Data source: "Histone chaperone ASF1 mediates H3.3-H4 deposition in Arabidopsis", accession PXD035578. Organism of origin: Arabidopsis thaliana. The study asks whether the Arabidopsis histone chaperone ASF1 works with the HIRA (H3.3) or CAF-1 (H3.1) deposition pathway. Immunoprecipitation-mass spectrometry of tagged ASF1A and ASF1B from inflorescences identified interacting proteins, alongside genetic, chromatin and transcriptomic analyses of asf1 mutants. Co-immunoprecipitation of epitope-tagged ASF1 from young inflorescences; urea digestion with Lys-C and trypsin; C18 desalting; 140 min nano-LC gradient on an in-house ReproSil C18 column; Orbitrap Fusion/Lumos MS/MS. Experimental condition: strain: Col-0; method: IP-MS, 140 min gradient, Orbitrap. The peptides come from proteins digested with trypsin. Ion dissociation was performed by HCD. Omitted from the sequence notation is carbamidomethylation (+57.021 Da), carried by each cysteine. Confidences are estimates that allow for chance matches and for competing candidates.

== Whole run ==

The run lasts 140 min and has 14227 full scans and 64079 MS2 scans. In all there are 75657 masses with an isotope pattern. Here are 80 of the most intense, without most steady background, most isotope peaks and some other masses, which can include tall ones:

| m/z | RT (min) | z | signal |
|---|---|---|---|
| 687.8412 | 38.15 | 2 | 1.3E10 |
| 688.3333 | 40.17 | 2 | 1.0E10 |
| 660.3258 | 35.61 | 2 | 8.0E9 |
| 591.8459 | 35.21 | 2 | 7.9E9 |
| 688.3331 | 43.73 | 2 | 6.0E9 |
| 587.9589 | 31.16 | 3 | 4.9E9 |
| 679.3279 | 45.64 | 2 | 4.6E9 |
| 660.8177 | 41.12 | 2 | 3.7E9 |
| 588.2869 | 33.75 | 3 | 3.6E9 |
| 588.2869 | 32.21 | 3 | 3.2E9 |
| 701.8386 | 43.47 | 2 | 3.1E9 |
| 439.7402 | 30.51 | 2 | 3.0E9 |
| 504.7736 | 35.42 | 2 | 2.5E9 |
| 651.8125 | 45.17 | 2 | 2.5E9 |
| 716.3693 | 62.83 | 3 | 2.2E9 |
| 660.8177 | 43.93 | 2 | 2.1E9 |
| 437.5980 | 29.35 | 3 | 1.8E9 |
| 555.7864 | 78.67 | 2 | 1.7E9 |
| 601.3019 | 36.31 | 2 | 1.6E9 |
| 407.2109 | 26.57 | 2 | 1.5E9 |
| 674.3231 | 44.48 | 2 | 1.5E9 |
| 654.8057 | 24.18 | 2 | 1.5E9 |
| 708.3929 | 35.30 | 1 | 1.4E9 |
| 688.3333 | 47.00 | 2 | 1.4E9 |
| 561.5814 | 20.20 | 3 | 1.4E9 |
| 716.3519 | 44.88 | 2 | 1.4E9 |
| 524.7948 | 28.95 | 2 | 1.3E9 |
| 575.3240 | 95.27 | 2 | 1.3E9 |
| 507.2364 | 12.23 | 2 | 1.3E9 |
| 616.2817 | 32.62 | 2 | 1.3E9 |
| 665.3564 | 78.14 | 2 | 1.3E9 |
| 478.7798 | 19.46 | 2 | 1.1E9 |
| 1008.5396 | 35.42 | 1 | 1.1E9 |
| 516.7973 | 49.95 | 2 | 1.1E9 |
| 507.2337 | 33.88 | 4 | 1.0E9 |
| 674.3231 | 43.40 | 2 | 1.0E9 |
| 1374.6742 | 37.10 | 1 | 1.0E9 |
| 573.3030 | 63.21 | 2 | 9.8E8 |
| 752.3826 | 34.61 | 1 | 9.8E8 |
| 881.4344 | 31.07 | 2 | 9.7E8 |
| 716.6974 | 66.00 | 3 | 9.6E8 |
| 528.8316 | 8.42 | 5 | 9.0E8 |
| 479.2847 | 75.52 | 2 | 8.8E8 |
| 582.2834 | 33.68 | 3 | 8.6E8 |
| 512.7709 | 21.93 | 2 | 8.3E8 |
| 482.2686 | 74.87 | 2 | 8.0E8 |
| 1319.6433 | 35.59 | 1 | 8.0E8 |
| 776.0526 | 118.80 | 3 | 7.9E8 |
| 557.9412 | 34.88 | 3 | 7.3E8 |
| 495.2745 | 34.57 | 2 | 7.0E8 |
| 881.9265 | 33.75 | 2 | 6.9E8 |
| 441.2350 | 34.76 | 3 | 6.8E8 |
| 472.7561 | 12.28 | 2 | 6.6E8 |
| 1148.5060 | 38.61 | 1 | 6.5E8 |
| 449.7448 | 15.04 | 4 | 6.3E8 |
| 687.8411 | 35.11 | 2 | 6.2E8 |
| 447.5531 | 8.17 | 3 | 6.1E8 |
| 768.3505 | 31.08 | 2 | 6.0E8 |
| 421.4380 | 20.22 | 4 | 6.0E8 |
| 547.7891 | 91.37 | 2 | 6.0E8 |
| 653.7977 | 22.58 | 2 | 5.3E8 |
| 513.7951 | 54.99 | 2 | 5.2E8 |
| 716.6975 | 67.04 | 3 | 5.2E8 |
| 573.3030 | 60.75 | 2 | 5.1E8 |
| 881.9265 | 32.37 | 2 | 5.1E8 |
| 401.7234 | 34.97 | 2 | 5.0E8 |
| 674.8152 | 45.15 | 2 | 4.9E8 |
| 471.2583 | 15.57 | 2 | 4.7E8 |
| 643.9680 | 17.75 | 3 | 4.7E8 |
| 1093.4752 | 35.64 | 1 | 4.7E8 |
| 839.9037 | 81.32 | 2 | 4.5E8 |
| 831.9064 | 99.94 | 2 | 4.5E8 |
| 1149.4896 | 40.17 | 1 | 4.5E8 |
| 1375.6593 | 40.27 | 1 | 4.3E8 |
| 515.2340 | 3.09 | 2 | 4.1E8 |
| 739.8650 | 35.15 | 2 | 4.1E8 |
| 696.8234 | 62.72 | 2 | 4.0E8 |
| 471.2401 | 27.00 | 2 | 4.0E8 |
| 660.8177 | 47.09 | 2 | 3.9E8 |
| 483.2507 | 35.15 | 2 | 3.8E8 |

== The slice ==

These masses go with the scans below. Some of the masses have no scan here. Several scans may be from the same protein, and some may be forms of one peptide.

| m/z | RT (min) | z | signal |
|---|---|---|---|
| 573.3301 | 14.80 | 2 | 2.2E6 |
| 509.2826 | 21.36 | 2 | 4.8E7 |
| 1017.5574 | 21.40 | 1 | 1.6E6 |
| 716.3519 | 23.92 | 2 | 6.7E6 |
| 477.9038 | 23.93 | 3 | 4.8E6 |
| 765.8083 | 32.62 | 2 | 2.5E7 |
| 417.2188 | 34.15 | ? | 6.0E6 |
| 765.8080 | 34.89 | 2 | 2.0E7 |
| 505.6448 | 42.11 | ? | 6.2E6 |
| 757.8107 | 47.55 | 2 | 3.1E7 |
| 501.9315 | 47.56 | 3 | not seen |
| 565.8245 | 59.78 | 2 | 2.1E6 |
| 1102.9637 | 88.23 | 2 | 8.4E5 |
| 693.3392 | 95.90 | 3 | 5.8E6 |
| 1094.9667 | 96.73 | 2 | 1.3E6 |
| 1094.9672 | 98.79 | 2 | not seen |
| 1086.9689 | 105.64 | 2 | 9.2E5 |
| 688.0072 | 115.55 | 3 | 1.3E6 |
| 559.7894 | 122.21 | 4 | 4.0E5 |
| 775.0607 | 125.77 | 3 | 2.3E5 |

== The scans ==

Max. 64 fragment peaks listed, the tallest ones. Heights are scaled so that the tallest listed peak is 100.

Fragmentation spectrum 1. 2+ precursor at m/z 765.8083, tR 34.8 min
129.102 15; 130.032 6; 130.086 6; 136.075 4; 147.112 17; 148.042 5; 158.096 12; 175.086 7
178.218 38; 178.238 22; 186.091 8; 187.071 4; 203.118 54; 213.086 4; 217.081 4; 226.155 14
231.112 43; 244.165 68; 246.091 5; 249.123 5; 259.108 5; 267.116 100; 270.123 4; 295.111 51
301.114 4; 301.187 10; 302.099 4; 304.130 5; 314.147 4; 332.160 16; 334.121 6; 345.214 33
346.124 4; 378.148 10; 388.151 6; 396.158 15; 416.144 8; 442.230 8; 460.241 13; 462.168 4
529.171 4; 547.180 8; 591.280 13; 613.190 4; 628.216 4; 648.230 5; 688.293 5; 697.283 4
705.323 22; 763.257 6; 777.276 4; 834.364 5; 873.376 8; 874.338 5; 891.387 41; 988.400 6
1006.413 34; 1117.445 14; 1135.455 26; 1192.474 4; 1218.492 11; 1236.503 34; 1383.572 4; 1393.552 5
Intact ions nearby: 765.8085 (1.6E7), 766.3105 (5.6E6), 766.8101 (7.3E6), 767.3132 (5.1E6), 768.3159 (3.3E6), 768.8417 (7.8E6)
Putative peptide: M[Oxidation]FTEDGENMDTPK (confidence 99%)
From: Acetyl-CoA carboxylase 1 (ACC1, Q38970)
Peak annotations:
129.102 15 "y1-18"; 130.032 6 "?"; 130.086 6 "y1-17"; 136.075 4 "?"; 147.112 17 "y1"; 148.042 5 "?"; 158.096 12 "?"; 175.086 7 "?"
178.218 38 "?"; 178.238 22 "?"; 186.091 8 "?"; 187.071 4 "internal GE"; 203.118 54 "?"; 213.086 4 "?"; 217.081 4 "internal DT"; 226.155 14 "y2-18"
231.112 43 "b2-64"; 244.165 68 "y2"; 246.091 5 "internal NM"; 249.123 5 "internal FT"; 259.108 5 "?"; 267.116 100 "a2"; 270.123 4 "?"; 295.111 51 "b2"
301.114 4 "internal GEN"; 301.187 10 "?"; 302.099 4 "internal EDG"; 304.130 5 "?"; 314.147 4 "?"; 332.160 16 "b3-64"; 334.121 6 "?"; 345.214 33 "y3"
346.124 4 "internal TED"; 378.148 10 "b3-18"; 388.151 6 "?"; 396.158 15 "b3"; 416.144 8 "internal DGEN"; 442.230 8 "y4-18"; 460.241 13 "y4"; 462.168 4 "internal NMDT"
529.171 4 "?"; 547.180 8 "?"; 591.280 13 "y5"; 613.190 4 "?"; 628.216 4 "?"; 648.230 5 "?"; 688.293 5 "y6-17"; 697.283 4 "?"
705.323 22 "y6"; 763.257 6 "?"; 777.276 4 "?"; 834.364 5 "y7"; 873.376 8 "y8-18"; 874.338 5 "?"; 891.387 41 "y8"; 988.400 6 "y9-18"
1006.413 34 "y9"; 1117.445 14 "y10-18"; 1135.455 26 "y10"; 1192.474 4 "?"; 1218.492 11 "y11-18"; 1236.503 34 "y11"; 1383.572 4 "y12"; 1393.552 5 "?"

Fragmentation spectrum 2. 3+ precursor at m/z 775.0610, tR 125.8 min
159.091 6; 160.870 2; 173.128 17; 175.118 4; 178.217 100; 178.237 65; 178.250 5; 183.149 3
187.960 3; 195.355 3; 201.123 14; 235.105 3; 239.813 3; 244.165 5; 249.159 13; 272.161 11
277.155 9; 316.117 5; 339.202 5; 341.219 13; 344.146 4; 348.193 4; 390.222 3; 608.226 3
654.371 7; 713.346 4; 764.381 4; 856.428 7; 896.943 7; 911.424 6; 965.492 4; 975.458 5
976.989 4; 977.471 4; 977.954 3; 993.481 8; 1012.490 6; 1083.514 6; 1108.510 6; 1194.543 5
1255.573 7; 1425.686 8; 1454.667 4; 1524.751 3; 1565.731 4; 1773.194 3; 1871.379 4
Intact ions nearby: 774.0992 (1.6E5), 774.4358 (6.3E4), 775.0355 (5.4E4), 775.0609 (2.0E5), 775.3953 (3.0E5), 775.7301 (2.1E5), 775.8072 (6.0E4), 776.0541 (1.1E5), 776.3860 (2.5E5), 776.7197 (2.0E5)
Putative peptide: SLAVEDALVGLFDHSDHTLQR (confidence 99%)
From: Acetyl-CoA carboxylase 1 (ACC1, Q38970) (or a close relative)
Peak annotations:
159.091 6 "?"; 160.870 2 "?"; 173.128 17 "a2"; 175.118 4 "y1"; 178.217 100 "?"; 178.237 65 "?"; 178.250 5 "?"; 183.149 3 "?"
187.960 3 "?"; 195.355 3 "?"; 201.123 14 "b2"; 235.105 3 "?"; 239.813 3 "?"; 244.165 5 "a3"; 249.159 13 "?"; 272.161 11 "b3"
277.155 9 "?"; 316.117 5 "?"; 339.202 5 "?"; 341.219 13 "internal ALVG"; 344.146 4 "internal VED"; 348.193 4 "?"; 390.222 3 "?"; 608.226 3 "?"
654.371 7 "y5"; 713.346 4 "y12(2+)"; 764.381 4 "?"; 856.428 7 "y7"; 896.943 7 "?"; 911.424 6 "?"; 965.492 4 "?"; 975.458 5 "?"
976.989 4 "y17(2+)"; 977.471 4 "?"; 977.954 3 "?"; 993.481 8 "y8"; 1012.490 6 "?"; 1083.514 6 "?"; 1108.510 6 "y9"; 1194.543 5 "?"
1255.573 7 "y10"; 1425.686 8 "y12"; 1454.667 4 "?"; 1524.751 3 "y13"; 1565.731 4 "?"; 1773.194 3 "?"; 1871.379 4 "?"

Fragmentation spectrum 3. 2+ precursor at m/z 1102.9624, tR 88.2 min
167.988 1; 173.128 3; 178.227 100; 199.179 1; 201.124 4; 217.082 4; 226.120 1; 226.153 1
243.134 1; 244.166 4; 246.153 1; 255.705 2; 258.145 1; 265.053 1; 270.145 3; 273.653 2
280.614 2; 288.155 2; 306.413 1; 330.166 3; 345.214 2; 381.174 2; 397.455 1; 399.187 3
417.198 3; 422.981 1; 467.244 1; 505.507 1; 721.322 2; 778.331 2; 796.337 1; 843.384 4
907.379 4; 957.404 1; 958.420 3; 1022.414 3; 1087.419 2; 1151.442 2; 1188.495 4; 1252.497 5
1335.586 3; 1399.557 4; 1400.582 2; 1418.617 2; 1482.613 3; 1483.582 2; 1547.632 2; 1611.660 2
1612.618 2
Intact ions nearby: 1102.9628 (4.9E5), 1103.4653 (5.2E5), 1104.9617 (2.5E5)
Putative peptide: SLSELEM[Oxidation]FTEDGENM[Oxidation]DTPK (confidence 99%)
From: Acetyl-CoA carboxylase 1 (ACC1, Q38970)
Peak annotations:
167.988 1 "?"; 173.128 3 "a2"; 178.227 100 "?"; 199.179 1 "?"; 201.124 4 "b2"; 217.082 4 "?"; 226.120 1 "?"; 226.153 1 "y2-18"
243.134 1 "?"; 244.166 4 "y2"; 246.153 1 "?"; 255.705 2 "?"; 258.145 1 "?"; 265.053 1 "?"; 270.145 3 "b3-18"; 273.653 2 "?"
280.614 2 "?"; 288.155 2 "b3"; 306.413 1 "?"; 330.166 3 "internal LSE"; 345.214 2 "y3"; 381.174 2 "?"; 397.455 1 "?"; 399.187 3 "b4-18"
417.198 3 "b4"; 422.981 1 "?"; 467.244 1 "?"; 505.507 1 "?"; 721.322 2 "y6"; 778.331 2 "?"; 796.337 1 "?"; 843.384 4 "y8-64"
907.379 4 "y8"; 957.404 1 "?"; 958.420 3 "?"; 1022.414 3 "y9"; 1087.419 2 "?"; 1151.442 2 "y10"; 1188.495 4 "y11-64"; 1252.497 5 "y11"
1335.586 3 "?"; 1399.557 4 "y12"; 1400.582 2 "?"; 1418.617 2 "?"; 1482.613 3 "y13-64"; 1483.582 2 "?"; 1547.632 2 "?"; 1611.660 2 "?"
1612.618 2 "?"

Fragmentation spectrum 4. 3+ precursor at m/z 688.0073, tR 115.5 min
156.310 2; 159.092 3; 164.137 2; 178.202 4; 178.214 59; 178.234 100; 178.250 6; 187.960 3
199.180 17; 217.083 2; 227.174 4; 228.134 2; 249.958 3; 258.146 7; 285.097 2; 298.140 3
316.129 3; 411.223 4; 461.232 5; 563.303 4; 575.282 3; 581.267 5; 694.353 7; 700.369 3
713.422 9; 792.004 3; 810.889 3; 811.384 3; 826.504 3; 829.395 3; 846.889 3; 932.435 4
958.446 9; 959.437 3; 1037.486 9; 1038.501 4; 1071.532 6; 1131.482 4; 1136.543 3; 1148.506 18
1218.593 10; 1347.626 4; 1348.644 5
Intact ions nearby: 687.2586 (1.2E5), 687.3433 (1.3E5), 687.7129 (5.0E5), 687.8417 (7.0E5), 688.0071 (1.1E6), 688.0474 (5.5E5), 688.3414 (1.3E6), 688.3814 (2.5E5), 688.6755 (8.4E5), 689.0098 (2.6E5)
Putative peptide: SGLLASWEFLEEHMERK (confidence 99%)
From: Acetyl-CoA carboxylase 1 (ACC1, Q38970)
Peak annotations:
156.310 2 "?"; 159.092 3 "imm(W)"; 164.137 2 "?"; 178.202 4 "?"; 178.214 59 "?"; 178.234 100 "?"; 178.250 6 "?"; 187.960 3 "?"
199.180 17 "?"; 217.083 2 "?"; 227.174 4 "?"; 228.134 2 "?"; 249.958 3 "?"; 258.146 7 "b3"; 285.097 2 "?"; 298.140 3 "?"
316.129 3 "?"; 411.223 4 "?"; 461.232 5 "?"; 563.303 4 "y4"; 575.282 3 "?"; 581.267 5 "?"; 694.353 7 "?"; 700.369 3 "y5"
713.422 9 "?"; 792.004 3 "?"; 810.889 3 "y12(2+)"; 811.384 3 "y6-18"; 826.504 3 "?"; 829.395 3 "y6"; 846.889 3 "?"; 932.435 4 "?"
958.446 9 "y7"; 959.437 3 "?"; 1037.486 9 "?"; 1038.501 4 "?"; 1071.532 6 "y8"; 1131.482 4 "?"; 1136.543 3 "?"; 1148.506 18 "?"
1218.593 10 "y9"; 1347.626 4 "y10"; 1348.644 5 "?"

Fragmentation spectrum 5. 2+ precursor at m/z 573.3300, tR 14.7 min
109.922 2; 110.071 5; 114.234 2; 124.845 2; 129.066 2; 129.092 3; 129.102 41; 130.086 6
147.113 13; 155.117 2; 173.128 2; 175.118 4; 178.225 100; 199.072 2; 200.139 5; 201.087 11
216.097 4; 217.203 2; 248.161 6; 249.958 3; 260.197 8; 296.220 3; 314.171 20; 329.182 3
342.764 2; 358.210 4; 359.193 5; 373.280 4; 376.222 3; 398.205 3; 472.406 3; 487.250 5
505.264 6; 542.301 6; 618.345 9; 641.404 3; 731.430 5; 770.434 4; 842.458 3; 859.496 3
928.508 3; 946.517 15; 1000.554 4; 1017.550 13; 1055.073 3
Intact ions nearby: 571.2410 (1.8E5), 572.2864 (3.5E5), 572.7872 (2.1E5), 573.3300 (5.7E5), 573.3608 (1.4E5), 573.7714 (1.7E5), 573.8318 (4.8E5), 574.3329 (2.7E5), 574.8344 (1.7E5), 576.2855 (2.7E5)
Putative peptide: KASQLLEQTK (confidence 99%)
From: Acetyl-CoA carboxylase 1 (ACC1, Q38970) (or a close relative)
Peak annotations:
109.922 2 "?"; 110.071 5 "?"; 114.234 2 "?"; 124.845 2 "?"; 129.066 2 "?"; 129.092 3 "?"; 129.102 41 "y1-18"; 130.086 6 "y1-17"
147.113 13 "y1"; 155.117 2 "?"; 173.128 2 "?"; 175.118 4 "?"; 178.225 100 "?"; 199.072 2 "?"; 200.139 5 "b2"; 201.087 11 "?"
216.097 4 "?"; 217.203 2 "?"; 248.161 6 "y2"; 249.958 3 "?"; 260.197 8 "?"; 296.220 3 "?"; 314.171 20 "?"; 329.182 3 "internal SQL"
342.764 2 "?"; 358.210 4 "y3-18"; 359.193 5 "y3-17"; 373.280 4 "?"; 376.222 3 "y3"; 398.205 3 "b4-17"; 472.406 3 "?"; 487.250 5 "y4-18"
505.264 6 "y4"; 542.301 6 "?"; 618.345 9 "y5"; 641.404 3 "b6"; 731.430 5 "y6"; 770.434 4 "b7"; 842.458 3 "y7-17"; 859.496 3 "y7"
928.508 3 "y8-18"; 946.517 15 "y8"; 1000.554 4 "?"; 1017.550 13 "y9"; 1055.073 3 "?"

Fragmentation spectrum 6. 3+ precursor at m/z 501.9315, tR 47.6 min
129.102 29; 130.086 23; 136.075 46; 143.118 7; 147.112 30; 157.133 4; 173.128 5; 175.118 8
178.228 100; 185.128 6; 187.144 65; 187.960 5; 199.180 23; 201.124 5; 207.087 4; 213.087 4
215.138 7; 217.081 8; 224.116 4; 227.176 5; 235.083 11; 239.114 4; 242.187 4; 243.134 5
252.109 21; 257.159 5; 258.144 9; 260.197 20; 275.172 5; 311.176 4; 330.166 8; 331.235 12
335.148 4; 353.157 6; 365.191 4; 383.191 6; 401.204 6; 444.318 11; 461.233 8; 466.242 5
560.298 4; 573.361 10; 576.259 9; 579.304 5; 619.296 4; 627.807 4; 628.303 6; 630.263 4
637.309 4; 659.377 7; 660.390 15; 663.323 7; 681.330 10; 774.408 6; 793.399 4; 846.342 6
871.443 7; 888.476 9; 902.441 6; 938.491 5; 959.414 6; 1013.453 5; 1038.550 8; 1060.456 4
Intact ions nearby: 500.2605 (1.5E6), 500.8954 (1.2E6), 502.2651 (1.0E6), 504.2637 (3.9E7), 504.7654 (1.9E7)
Putative peptide: TLNHTNYSELALK (confidence 99%)
From: Acetyl-CoA carboxylase 1 (ACC1, Q38970)
Peak annotations:
129.102 29 "y1-18"; 130.086 23 "y1-17"; 136.075 46 "imm(Y)"; 143.118 7 "?"; 147.112 30 "y1"; 157.133 4 "internal LA-28"; 173.128 5 "?"; 175.118 8 "?"
178.228 100 "?"; 185.128 6 "internal LA"; 187.144 65 "a2"; 187.960 5 "?"; 199.180 23 "?"; 201.124 5 "?"; 207.087 4 "?"; 213.087 4 "?"
215.138 7 "b2"; 217.081 8 "internal SE"; 224.116 4 "internal NH-28"; 227.176 5 "?"; 235.083 11 "?"; 239.114 4 "internal HT"; 242.187 4 "y2-18"; 243.134 5 "internal EL"
252.109 21 "internal NH"; 257.159 5 "?"; 258.144 9 "?"; 260.197 20 "y2"; 275.172 5 "?"; 311.176 4 "b3-18"; 330.166 8 "internal SEL"; 331.235 12 "y3"
335.148 4 "internal NHT-18"; 353.157 6 "internal NHT"; 365.191 4 "internal LNH"; 383.191 6 "?"; 401.204 6 "internal SELA"; 444.318 11 "y4"; 461.233 8 "?"; 466.242 5 "b4"
560.298 4 "?"; 573.361 10 "y5"; 576.259 9 "?"; 579.304 5 "y10-18(2+)"; 619.296 4 "?"; 627.807 4 "?"; 628.303 6 "?"; 630.263 4 "?"
637.309 4 "?"; 659.377 7 "?"; 660.390 15 "y6"; 663.323 7 "b6-18"; 681.330 10 "b6"; 774.408 6 "?"; 793.399 4 "?"; 846.342 6 "?"
871.443 7 "?"; 888.476 9 "?"; 902.441 6 "?"; 938.491 5 "?"; 959.414 6 "?"; 1013.453 5 "?"; 1038.550 8 "y9"; 1060.456 4 "b9"

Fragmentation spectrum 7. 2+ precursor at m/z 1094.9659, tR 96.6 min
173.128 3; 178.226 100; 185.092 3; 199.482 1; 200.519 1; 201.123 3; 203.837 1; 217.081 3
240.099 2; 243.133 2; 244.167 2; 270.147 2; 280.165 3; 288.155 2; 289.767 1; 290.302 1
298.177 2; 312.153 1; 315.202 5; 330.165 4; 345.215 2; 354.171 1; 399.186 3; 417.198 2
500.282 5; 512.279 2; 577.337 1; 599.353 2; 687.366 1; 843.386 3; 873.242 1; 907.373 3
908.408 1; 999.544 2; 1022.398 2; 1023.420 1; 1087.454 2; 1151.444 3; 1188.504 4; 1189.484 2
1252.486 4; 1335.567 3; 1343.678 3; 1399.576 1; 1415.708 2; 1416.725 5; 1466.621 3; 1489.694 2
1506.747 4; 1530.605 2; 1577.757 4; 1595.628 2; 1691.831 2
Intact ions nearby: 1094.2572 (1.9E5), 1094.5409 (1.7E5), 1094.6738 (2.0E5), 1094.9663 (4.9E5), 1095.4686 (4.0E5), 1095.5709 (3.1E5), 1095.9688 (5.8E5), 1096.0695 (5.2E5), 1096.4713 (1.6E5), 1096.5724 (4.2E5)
Against scan 3, the neutral mass is about 15.99 Da lighter. The peaks in common include scan 3's b4, y2, y3, y8, y9, y10, y11 and y12.
Putative peptide: SLSELEMFTEDGENM[Oxidation]DTPK (confidence 99%)
From: Acetyl-CoA carboxylase 1 (ACC1, Q38970)
Peak annotations:
173.128 3 "a2"; 178.226 100 "?"; 185.092 3 "?"; 199.482 1 "?"; 200.519 1 "?"; 201.123 3 "b2"; 203.837 1 "?"; 217.081 3 "?"
240.099 2 "?"; 243.133 2 "?"; 244.167 2 "y2"; 270.147 2 "b3-18"; 280.165 3 "?"; 288.155 2 "b3"; 289.767 1 "?"; 290.302 1 "?"
298.177 2 "?"; 312.153 1 "?"; 315.202 5 "?"; 330.165 4 "?"; 345.215 2 "y3"; 354.171 1 "?"; 399.186 3 "b4-18"; 417.198 2 "b4"
500.282 5 "?"; 512.279 2 "b5-18"; 577.337 1 "?"; 599.353 2 "?"; 687.366 1 "?"; 843.386 3 "y8-64"; 873.242 1 "?"; 907.373 3 "y8"
908.408 1 "?"; 999.544 2 "?"; 1022.398 2 "y9"; 1023.420 1 "?"; 1087.454 2 "y10-64"; 1151.444 3 "y10"; 1188.504 4 "y11-64"; 1189.484 2 "?"
1252.486 4 "y11"; 1335.567 3 "y12-64"; 1343.678 3 "?"; 1399.576 1 "y12"; 1415.708 2 "?"; 1416.725 5 "?"; 1466.621 3 "?"; 1489.694 2 "?"
1506.747 4 "?"; 1530.605 2 "y13"; 1577.757 4 "?"; 1595.628 2 "?"; 1691.831 2 "?"

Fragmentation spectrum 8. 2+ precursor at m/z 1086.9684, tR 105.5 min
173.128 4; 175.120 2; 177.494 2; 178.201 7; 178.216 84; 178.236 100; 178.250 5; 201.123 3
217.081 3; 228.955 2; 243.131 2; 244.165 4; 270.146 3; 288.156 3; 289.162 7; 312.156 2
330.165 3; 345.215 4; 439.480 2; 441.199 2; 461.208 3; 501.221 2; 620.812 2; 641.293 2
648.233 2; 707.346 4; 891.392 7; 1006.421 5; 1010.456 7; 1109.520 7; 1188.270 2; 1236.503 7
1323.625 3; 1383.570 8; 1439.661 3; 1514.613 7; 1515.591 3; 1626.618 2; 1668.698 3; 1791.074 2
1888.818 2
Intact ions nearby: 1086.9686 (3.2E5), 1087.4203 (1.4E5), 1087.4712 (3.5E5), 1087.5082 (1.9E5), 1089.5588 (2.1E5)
Against scan 7, this peptide measures about 15.99 Da lighter. The peaks in common include that scan's b2, b3, y2 and y3. Shifted by that mass: that scan's y8 to 891.392, y9 to 1006.421, y11 to 1236.503, y12 to 1383.570, y13 to 1514.613.
Putative peptide: SLSELEMFTEDGENMDTPK (confidence 99%)
From: Acetyl-CoA carboxylase 1 (ACC1, Q38970)
Peak annotations:
173.128 4 "a2"; 175.120 2 "?"; 177.494 2 "?"; 178.201 7 "?"; 178.216 84 "?"; 178.236 100 "?"; 178.250 5 "?"; 201.123 3 "b2"
217.081 3 "?"; 228.955 2 "?"; 243.131 2 "?"; 244.165 4 "y2"; 270.146 3 "b3-18"; 288.156 3 "b3"; 289.162 7 "?"; 312.156 2 "?"
330.165 3 "?"; 345.215 4 "y3"; 439.480 2 "?"; 441.199 2 "?"; 461.208 3 "?"; 501.221 2 "?"; 620.812 2 "?"; 641.293 2 "?"
648.233 2 "?"; 707.346 4 "?"; 891.392 7 "y8"; 1006.421 5 "y9"; 1010.456 7 "?"; 1109.520 7 "?"; 1188.270 2 "?"; 1236.503 7 "y11"
1323.625 3 "?"; 1383.570 8 "y12"; 1439.661 3 "?"; 1514.613 7 "y13"; 1515.591 3 "?"; 1626.618 2 "y14-17"; 1668.698 3 "?"; 1791.074 2 "?"
1888.818 2 "?"
Probably co-isolated: GILGYTEDDVVSTDFVGDNR, 2+, precursor 1086.51. Ions: y1 175.120, y2 289.162, y4 461.208, y6 707.346, y9 1010.456, y10 1109.520, y12 1323.625, y17 1888.818

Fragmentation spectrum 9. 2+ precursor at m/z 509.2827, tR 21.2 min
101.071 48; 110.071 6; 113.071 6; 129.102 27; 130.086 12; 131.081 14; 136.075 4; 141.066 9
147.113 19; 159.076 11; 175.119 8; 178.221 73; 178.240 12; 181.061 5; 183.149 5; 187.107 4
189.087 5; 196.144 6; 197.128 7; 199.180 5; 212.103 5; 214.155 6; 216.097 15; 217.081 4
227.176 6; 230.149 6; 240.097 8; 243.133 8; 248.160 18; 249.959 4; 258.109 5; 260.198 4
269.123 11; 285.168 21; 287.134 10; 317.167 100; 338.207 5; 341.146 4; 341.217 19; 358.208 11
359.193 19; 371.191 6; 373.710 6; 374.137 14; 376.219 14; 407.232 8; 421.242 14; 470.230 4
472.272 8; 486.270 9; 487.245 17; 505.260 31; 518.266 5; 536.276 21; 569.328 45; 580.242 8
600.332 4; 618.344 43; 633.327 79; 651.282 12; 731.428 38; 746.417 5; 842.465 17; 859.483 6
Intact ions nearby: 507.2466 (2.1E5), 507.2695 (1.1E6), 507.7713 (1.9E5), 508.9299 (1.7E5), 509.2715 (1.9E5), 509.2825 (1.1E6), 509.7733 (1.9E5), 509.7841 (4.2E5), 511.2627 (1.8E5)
Relative to scan 5, the neutral mass is about 128.09 Da lighter. Recurring here: that scan's y1, y2, y3, y4, y5, y6 and y7.
Putative peptide: ASQLLEQTK (confidence 99%)
From: Acetyl-CoA carboxylase 1 (ACC1, Q38970) (or a close relative)
Peak annotations:
101.071 48 "imm(Q)"; 110.071 6 "?"; 113.071 6 "?"; 129.102 27 "y1-18"; 130.086 12 "y1-17"; 131.081 14 "a2"; 136.075 4 "?"; 141.066 9 "b2-18"
147.113 19 "y1"; 159.076 11 "b2"; 175.119 8 "?"; 178.221 73 "?"; 178.240 12 "?"; 181.061 5 "?"; 183.149 5 "?"; 187.107 4 "?"
189.087 5 "?"; 196.144 6 "?"; 197.128 7 "?"; 199.180 5 "?"; 212.103 5 "?"; 214.155 6 "?"; 216.097 15 "?"; 217.081 4 "?"
227.176 6 "?"; 230.149 6 "y2-18"; 240.097 8 "?"; 243.133 8 "?"; 248.160 18 "y2"; 249.959 4 "?"; 258.109 5 "?"; 260.198 4 "?"
269.123 11 "b3-18"; 285.168 21 "?"; 287.134 10 "b3"; 317.167 100 "?"; 338.207 5 "?"; 341.146 4 "?"; 341.217 19 "?"; 358.208 11 "y3-18"
359.193 19 "y3-17"; 371.191 6 "internal LEQ"; 373.710 6 "?"; 374.137 14 "?"; 376.219 14 "y3"; 407.232 8 "?"; 421.242 14 "y7-18(2+)"; 470.230 4 "?"
472.272 8 "?"; 486.270 9 "?"; 487.245 17 "y4-18"; 505.260 31 "y4"; 518.266 5 "?"; 536.276 21 "?"; 569.328 45 "?"; 580.242 8 "?"
600.332 4 "y5-18"; 618.344 43 "y5"; 633.327 79 "?"; 651.282 12 "?"; 731.428 38 "y6"; 746.417 5 "?"; 842.465 17 "y7-17"; 859.483 6 "y7"

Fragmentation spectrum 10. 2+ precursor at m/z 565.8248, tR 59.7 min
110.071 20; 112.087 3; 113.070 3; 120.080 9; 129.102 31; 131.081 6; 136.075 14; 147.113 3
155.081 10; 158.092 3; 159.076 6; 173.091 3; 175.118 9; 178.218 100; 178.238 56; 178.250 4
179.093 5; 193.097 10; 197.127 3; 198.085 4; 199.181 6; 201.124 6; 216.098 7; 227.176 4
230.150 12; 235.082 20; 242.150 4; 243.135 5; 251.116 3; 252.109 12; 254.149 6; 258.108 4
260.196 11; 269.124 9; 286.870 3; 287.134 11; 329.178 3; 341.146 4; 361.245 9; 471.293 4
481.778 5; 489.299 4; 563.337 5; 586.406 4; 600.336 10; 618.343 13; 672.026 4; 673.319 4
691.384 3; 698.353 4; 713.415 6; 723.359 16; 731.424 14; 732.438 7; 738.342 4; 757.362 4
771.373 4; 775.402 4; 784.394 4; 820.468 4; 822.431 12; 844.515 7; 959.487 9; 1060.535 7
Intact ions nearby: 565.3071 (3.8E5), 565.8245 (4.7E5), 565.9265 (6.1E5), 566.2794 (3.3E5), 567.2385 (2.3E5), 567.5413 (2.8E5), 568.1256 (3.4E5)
Against scan 9, the neutral mass is about 113.08 Da heavier. The peaks in common include that scan's b2 and b3. Shifted by that mass: scan 9's y1 to 260.196 (y2 here), y2 to 361.245 (y3 here), y3 to 489.299 (y4 here), y4 to 618.343 (y5 here), y5 to 731.424 (y6 here).
Putative peptide: ASQLLEQTKL (confidence 99%)
From: Acetyl-CoA carboxylase 1 (ACC1, Q38970)
Peak annotations:
110.071 20 "?"; 112.087 3 "?"; 113.070 3 "?"; 120.080 9 "?"; 129.102 31 "?"; 131.081 6 "a2"; 136.075 14 "?"; 147.113 3 "?"
155.081 10 "?"; 158.092 3 "?"; 159.076 6 "b2"; 173.091 3 "?"; 175.118 9 "?"; 178.218 100 "?"; 178.238 56 "?"; 178.250 4 "?"
179.093 5 "?"; 193.097 10 "?"; 197.127 3 "?"; 198.085 4 "?"; 199.181 6 "?"; 201.124 6 "?"; 216.098 7 "?"; 227.176 4 "?"
230.150 12 "?"; 235.082 20 "?"; 242.150 4 "?"; 243.135 5 "?"; 251.116 3 "?"; 252.109 12 "?"; 254.149 6 "?"; 258.108 4 "?"
260.196 11 "y2"; 269.124 9 "b3-18"; 286.870 3 "?"; 287.134 11 "b3"; 329.178 3 "?"; 341.146 4 "?"; 361.245 9 "y3"; 471.293 4 "y4-18"
481.778 5 "?"; 489.299 4 "y4"; 563.337 5 "?"; 586.406 4 "?"; 600.336 10 "y5-18"; 618.343 13 "y5"; 672.026 4 "?"; 673.319 4 "?"
691.384 3 "?"; 698.353 4 "?"; 713.415 6 "y6-18"; 723.359 16 "?"; 731.424 14 "y6"; 732.438 7 "?"; 738.342 4 "?"; 757.362 4 "?"
771.373 4 "?"; 775.402 4 "?"; 784.394 4 "?"; 820.468 4 "?"; 822.431 12 "?"; 844.515 7 "y7"; 959.487 9 "?"; 1060.535 7 "?"

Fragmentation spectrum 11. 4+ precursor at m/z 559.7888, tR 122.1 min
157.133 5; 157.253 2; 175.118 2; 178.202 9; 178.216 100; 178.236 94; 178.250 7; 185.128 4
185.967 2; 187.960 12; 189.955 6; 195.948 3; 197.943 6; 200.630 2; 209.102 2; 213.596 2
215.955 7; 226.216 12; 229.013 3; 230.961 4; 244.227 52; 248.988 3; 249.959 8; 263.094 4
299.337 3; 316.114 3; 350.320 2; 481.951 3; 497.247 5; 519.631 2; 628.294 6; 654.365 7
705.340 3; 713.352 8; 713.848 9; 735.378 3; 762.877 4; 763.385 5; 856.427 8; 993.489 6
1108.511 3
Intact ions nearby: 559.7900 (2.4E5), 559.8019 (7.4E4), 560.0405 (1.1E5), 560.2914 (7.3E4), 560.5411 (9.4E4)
Compared with scan 2, this peptide measures about 87.04 Da lighter. The peaks in common include scan 2's y1, y5, y7, y8, y9 and y12(2+). Shifted by that mass: scan 2's b3 to 185.128 (b2 here).
Putative peptide: LAVEDALVGLFDHSDHTLQR (confidence 90%)
From: Acetyl-CoA carboxylase 1 (ACC1, Q38970) (or a close relative)
Peak annotations:
157.133 5 "a2"; 157.253 2 "?"; 175.118 2 "y1"; 178.202 9 "?"; 178.216 100 "?"; 178.236 94 "?"; 178.250 7 "?"; 185.128 4 "b2"
185.967 2 "?"; 187.960 12 "?"; 189.955 6 "?"; 195.948 3 "?"; 197.943 6 "?"; 200.630 2 "?"; 209.102 2 "?"; 213.596 2 "?"
215.955 7 "?"; 226.216 12 "?"; 229.013 3 "?"; 230.961 4 "?"; 244.227 52 "?"; 248.988 3 "?"; 249.959 8 "?"; 263.094 4 "?"
299.337 3 "?"; 316.114 3 "?"; 350.320 2 "?"; 481.951 3 "?"; 497.247 5 "y8(2+)"; 519.631 2 "?"; 628.294 6 "y10(2+)"; 654.365 7 "y5"
705.340 3 "?"; 713.352 8 "y12(2+)"; 713.848 9 "y12(2+)+i"; 735.378 3 "?"; 762.877 4 "y13(2+)"; 763.385 5 "y13(2+)+i"; 856.427 8 "y7"; 993.489 6 "y8"
1108.511 3 "y9"

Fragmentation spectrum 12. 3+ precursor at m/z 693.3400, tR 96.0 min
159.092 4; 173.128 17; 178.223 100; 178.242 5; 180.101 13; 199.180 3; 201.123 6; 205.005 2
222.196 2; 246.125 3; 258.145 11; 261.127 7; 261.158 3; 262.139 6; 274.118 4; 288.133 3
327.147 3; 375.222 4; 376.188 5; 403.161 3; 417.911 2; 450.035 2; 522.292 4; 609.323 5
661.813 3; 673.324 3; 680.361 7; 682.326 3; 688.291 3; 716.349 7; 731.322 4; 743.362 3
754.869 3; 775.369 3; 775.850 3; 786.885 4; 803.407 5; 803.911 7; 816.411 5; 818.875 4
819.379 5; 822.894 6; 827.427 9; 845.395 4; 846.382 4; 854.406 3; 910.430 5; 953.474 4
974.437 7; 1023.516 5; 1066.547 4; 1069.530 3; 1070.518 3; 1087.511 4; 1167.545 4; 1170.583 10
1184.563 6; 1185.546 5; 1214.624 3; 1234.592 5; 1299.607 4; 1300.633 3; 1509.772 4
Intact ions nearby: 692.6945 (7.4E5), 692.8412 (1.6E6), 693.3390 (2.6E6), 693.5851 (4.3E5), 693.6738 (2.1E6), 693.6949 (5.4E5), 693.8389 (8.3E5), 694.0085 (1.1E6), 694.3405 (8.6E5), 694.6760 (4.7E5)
Relative to scan 4, the neutral mass is about 16.00 Da heavier. Recurring here: that scan's b3. Moved by the same mass, divided by the ion's charge: that scan's y6 to 845.395, y7 to 974.437, y8 to 1087.511, y9 to 1234.592, y12(2+) to 818.875.
Putative peptide: SGLLASWEFLEEHM[Oxidation]ERK (confidence 99%)
From: Acetyl-CoA carboxylase 1 (ACC1, Q38970)
Peak annotations:
159.092 4 "imm(W)"; 173.128 17 "?"; 178.223 100 "?"; 178.242 5 "?"; 180.101 13 "?"; 199.180 3 "?"; 201.123 6 "?"; 205.005 2 "?"
222.196 2 "?"; 246.125 3 "?"; 258.145 11 "b3"; 261.127 7 "?"; 261.158 3 "?"; 262.139 6 "?"; 274.118 4 "?"; 288.133 3 "?"
327.147 3 "?"; 375.222 4 "?"; 376.188 5 "?"; 403.161 3 "?"; 417.911 2 "?"; 450.035 2 "?"; 522.292 4 "?"; 609.323 5 "?"
661.813 3 "?"; 673.324 3 "y10-18(2+)"; 680.361 7 "?"; 682.326 3 "y10(2+)"; 688.291 3 "?"; 716.349 7 "y5"; 731.322 4 "?"; 743.362 3 "y11-64(2+)"
754.869 3 "?"; 775.369 3 "y11(2+)"; 775.850 3 "?"; 786.885 4 "?"; 803.407 5 "?"; 803.911 7 "?"; 816.411 5 "?"; 818.875 4 "y12(2+)"
819.379 5 "y12(2+)+i"; 822.894 6 "?"; 827.427 9 "?"; 845.395 4 "y6"; 846.382 4 "?"; 854.406 3 "y13(2+)"; 910.430 5 "?"; 953.474 4 "?"
974.437 7 "y7"; 1023.516 5 "y8-64"; 1066.547 4 "?"; 1069.530 3 "?"; 1070.518 3 "?"; 1087.511 4 "y8"; 1167.545 4 "?"; 1170.583 10 "?"
1184.563 6 "?"; 1185.546 5 "?"; 1214.624 3 "?"; 1234.592 5 "y9"; 1299.607 4 "?"; 1300.633 3 "?"; 1509.772 4 "?"

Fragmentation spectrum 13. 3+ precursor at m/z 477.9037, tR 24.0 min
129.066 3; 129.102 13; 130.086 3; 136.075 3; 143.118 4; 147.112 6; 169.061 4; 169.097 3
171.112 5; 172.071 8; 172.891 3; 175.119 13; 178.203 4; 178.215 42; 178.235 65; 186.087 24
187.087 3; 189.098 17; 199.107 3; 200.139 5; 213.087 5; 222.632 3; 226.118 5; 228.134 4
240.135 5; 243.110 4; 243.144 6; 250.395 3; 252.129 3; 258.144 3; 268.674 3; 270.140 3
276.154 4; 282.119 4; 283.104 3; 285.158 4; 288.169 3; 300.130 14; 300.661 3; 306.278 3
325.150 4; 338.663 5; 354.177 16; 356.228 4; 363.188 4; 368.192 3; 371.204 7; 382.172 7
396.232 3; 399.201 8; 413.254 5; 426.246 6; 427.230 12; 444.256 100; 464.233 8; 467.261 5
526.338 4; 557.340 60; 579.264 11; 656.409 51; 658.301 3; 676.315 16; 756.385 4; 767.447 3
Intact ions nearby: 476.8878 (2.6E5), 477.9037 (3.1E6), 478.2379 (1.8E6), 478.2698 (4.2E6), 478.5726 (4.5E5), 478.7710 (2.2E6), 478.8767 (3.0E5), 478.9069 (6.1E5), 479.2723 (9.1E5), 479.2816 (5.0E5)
Putative peptide: KNIGLDDPDTSEK (confidence 99%)
From: Acetyl-CoA carboxylase 1 (ACC1, Q38970)
Peak annotations:
129.066 3 "?"; 129.102 13 "y1-18"; 130.086 3 "y1-17"; 136.075 3 "?"; 143.118 4 "?"; 147.112 6 "y1"; 169.061 4 "?"; 169.097 3 "?"
171.112 5 "?"; 172.071 8 "?"; 172.891 3 "?"; 175.119 13 "?"; 178.203 4 "?"; 178.215 42 "?"; 178.235 65 "?"; 186.087 24 "?"
187.087 3 "?"; 189.098 17 "?"; 199.107 3 "?"; 200.139 5 "?"; 213.087 5 "?"; 222.632 3 "?"; 226.118 5 "b2-17"; 228.134 4 "?"
240.135 5 "?"; 243.110 4 "?"; 243.144 6 "b2"; 250.395 3 "?"; 252.129 3 "?"; 258.144 3 "y2-18"; 268.674 3 "?"; 270.140 3 "?"
276.154 4 "y2"; 282.119 4 "?"; 283.104 3 "?"; 285.158 4 "?"; 288.169 3 "?"; 300.130 14 "?"; 300.661 3 "?"; 306.278 3 "?"
325.150 4 "?"; 338.663 5 "y6(2+)"; 354.177 16 "?"; 356.228 4 "b3"; 363.188 4 "y3"; 368.192 3 "?"; 371.204 7 "?"; 382.172 7 "?"
396.232 3 "?"; 399.201 8 "?"; 413.254 5 "b4"; 426.246 6 "?"; 427.230 12 "b8(2+)"; 444.256 100 "?"; 464.233 8 "y4"; 467.261 5 "?"
526.338 4 "b5"; 557.340 60 "?"; 579.264 11 "y5"; 656.409 51 "?"; 658.301 3 "y6-18"; 676.315 16 "y6"; 756.385 4 "b7"; 767.447 3 "?"
Probably co-isolated: GGGQVIPTAR, 2+, precursor 478.27. Ions: b3 172.071, y1 175.119, b4 300.130, b5 399.201, y4 444.256, y5 557.340, y6 656.409

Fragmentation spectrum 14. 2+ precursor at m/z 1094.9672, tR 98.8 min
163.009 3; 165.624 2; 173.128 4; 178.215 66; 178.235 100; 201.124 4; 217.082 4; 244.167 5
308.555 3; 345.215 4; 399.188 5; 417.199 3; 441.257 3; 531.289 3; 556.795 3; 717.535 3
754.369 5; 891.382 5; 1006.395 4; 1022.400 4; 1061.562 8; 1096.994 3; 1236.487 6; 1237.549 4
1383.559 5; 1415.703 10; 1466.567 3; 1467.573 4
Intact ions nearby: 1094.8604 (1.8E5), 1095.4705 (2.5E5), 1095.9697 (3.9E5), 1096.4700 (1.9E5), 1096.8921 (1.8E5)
Same precursor as scan 7, but 2 min later. A modification may sit on another residue here, which would move the fragments between the two sites. Recurring here: scan 7's b2, b4, y2 and y3.
Putative peptide: SLSELEM[Oxidation]FTEDGENMDTPK (confidence 90%)
From: Acetyl-CoA carboxylase 1 (ACC1, Q38970)
Peak annotations:
163.009 3 "?"; 165.624 2 "?"; 173.128 4 "a2"; 178.215 66 "?"; 178.235 100 "?"; 201.124 4 "b2"; 217.082 4 "?"; 244.167 5 "y2"
308.555 3 "?"; 345.215 4 "y3"; 399.188 5 "b4-18"; 417.199 3 "b4"; 441.257 3 "?"; 531.289 3 "?"; 556.795 3 "?"; 717.535 3 "?"
754.369 5 "?"; 891.382 5 "y8"; 1006.395 4 "y9"; 1022.400 4 "?"; 1061.562 8 "?"; 1096.994 3 "?"; 1236.487 6 "y11"; 1237.549 4 "?"
1383.559 5 "y12"; 1415.703 10 "?"; 1466.567 3 "?"; 1467.573 4 "?"

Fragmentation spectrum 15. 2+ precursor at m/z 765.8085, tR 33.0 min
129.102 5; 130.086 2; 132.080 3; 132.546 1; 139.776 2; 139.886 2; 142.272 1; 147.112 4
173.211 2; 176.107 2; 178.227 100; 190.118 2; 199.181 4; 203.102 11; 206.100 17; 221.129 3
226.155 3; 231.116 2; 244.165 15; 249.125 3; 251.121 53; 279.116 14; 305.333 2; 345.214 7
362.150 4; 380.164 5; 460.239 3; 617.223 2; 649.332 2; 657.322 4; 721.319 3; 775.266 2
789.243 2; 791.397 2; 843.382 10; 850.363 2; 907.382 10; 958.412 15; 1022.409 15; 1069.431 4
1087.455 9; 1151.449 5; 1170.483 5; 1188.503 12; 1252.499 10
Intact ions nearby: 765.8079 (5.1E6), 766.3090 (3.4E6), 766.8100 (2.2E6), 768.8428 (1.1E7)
Same precursor as scan 1, but 2 min earlier. A modification may sit on another residue here, which would move the fragments between the two sites. Recurring here: scan 1's y1, y2, y3 and y4.
Putative peptide: MFTEDGENM[Oxidation]DTPK (confidence 99%)
From: Acetyl-CoA carboxylase 1 (ACC1, Q38970)
Peak annotations:
129.102 5 "y1-18"; 130.086 2 "y1-17"; 132.080 3 "?"; 132.546 1 "?"; 139.776 2 "?"; 139.886 2 "?"; 142.272 1 "?"; 147.112 4 "y1"
173.211 2 "?"; 176.107 2 "?"; 178.227 100 "?"; 190.118 2 "?"; 199.181 4 "?"; 203.102 11 "?"; 206.100 17 "?"; 221.129 3 "?"
226.155 3 "y2-18"; 231.116 2 "?"; 244.165 15 "y2"; 249.125 3 "?"; 251.121 53 "a2"; 279.116 14 "b2"; 305.333 2 "?"; 345.214 7 "y3"
362.150 4 "b3-18"; 380.164 5 "b3"; 460.239 3 "y4"; 617.223 2 "?"; 649.332 2 "?"; 657.322 4 "y6-64"; 721.319 3 "y6"; 775.266 2 "?"
789.243 2 "?"; 791.397 2 "?"; 843.382 10 "y8-64"; 850.363 2 "y7"; 907.382 10 "y8"; 958.412 15 "y9-64"; 1022.409 15 "y9"; 1069.431 4 "?"
1087.455 9 "y10-64"; 1151.449 5 "y10"; 1170.483 5 "?"; 1188.503 12 "y11-64"; 1252.499 10 "y11"

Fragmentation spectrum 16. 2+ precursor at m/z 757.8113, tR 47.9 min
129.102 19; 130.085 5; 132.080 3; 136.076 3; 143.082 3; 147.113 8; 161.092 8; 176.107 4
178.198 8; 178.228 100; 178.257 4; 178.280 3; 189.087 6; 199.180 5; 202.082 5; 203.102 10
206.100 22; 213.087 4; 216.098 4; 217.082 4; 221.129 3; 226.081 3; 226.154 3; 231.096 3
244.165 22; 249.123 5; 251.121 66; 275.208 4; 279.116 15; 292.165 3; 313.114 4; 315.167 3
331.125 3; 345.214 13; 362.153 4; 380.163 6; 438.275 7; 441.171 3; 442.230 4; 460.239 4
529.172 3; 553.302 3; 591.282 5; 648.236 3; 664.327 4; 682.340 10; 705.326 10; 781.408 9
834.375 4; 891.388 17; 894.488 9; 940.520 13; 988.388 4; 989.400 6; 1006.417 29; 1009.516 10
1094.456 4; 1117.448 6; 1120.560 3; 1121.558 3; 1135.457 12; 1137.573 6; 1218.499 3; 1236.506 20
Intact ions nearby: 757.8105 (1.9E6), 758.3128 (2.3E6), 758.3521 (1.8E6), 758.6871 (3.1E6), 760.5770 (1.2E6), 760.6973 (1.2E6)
Relative to scan 1, the neutral mass is about 15.99 Da lighter. Shared peaks include scan 1's y4, y5, y6, y7, y8, y9, y10 and y11. Moved by the same mass: that scan's b2 to 279.116, b3 to 380.163.
Putative peptide: MFTEDGENMDTPK (confidence 99%)
From: Acetyl-CoA carboxylase 1 (ACC1, Q38970)
Peak annotations:
129.102 19 "y1-18"; 130.085 5 "y1-17"; 132.080 3 "?"; 136.076 3 "?"; 143.082 3 "?"; 147.113 8 "y1"; 161.092 8 "?"; 176.107 4 "?"
178.198 8 "?"; 178.228 100 "?"; 178.257 4 "?"; 178.280 3 "?"; 189.087 6 "internal DT-28"; 199.180 5 "?"; 202.082 5 "?"; 203.102 10 "internal TE-28"
206.100 22 "?"; 213.087 4 "internal TE-18"; 216.098 4 "?"; 217.082 4 "internal DT"; 221.129 3 "internal FT-28"; 226.081 3 "?"; 226.154 3 "y2-18"; 231.096 3 "internal TE"
244.165 22 "y2"; 249.123 5 "internal FT"; 251.121 66 "a2"; 275.208 4 "?"; 279.116 15 "b2"; 292.165 3 "?"; 313.114 4 "?"; 315.167 3 "?"
331.125 3 "?"; 345.214 13 "y3"; 362.153 4 "b3-18"; 380.163 6 "b3"; 438.275 7 "?"; 441.171 3 "?"; 442.230 4 "y4-18"; 460.239 4 "y4"
529.172 3 "?"; 553.302 3 "?"; 591.282 5 "y5"; 648.236 3 "?"; 664.327 4 "?"; 682.340 10 "?"; 705.326 10 "y6"; 781.408 9 "?"
834.375 4 "y7"; 891.388 17 "y8"; 894.488 9 "?"; 940.520 13 "?"; 988.388 4 "?"; 989.400 6 "y9-17"; 1006.417 29 "y9"; 1009.516 10 "?"
1094.456 4 "?"; 1117.448 6 "y10-18"; 1120.560 3 "?"; 1121.558 3 "?"; 1135.457 12 "y10"; 1137.573 6 "?"; 1218.499 3 "y11-18"; 1236.506 20 "y11"

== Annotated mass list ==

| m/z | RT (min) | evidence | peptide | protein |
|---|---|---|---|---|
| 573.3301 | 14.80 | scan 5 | KASQLLEQTK | ACC1 (or a close relative) |
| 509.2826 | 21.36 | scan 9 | ASQLLEQTK | ACC1 (or a close relative) |
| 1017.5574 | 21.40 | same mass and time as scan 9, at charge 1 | ASQLLEQTK | ACC1 (or a close relative) |
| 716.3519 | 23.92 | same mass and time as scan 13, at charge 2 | KNIGLDDPDTSEK | ACC1 |
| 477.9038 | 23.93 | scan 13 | KNIGLDDPDTSEK | ACC1 |
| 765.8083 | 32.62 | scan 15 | MFTEDGENM[Oxidation]DTPK | ACC1 |
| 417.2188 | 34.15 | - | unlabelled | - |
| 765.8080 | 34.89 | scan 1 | M[Oxidation]FTEDGENMDTPK | ACC1 |
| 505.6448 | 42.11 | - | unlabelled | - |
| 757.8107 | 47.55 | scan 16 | MFTEDGENMDTPK | ACC1 |
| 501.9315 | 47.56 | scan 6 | TLNHTNYSELALK | ACC1 |
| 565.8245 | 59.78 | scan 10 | ASQLLEQTKL | ACC1 |
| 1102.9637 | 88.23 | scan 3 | SLSELEM[Oxidation]FTEDGENM[Oxidation]DTPK | ACC1 |
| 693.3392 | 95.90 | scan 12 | SGLLASWEFLEEHM[Oxidation]ERK | ACC1 |
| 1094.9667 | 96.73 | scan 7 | SLSELEMFTEDGENM[Oxidation]DTPK | ACC1 |
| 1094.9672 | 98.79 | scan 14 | SLSELEM[Oxidation]FTEDGENMDTPK | ACC1 |
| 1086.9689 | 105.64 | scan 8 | SLSELEMFTEDGENMDTPK | ACC1 |
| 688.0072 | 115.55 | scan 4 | SGLLASWEFLEEHMERK | ACC1 |
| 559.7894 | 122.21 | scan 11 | LAVEDALVGLFDHSDHTLQR | ACC1 (or a close relative) |
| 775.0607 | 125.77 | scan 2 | SLAVEDALVGLFDHSDHTLQR | ACC1 (or a close relative) |

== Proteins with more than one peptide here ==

- Scans 1, 2, 3, 4, 5, 6, 7, 8, 9, 10, 11, 12, 13, 14, 15 and 16: 10 peptides of Acetyl-CoA carboxylase 1 (ACC1, Q38970). These scans cover residues 983-1005, 1015-1033, 1049-1069 and 1096-1124 of its 2254 residues. 4 of the peptides could also come from a close relative.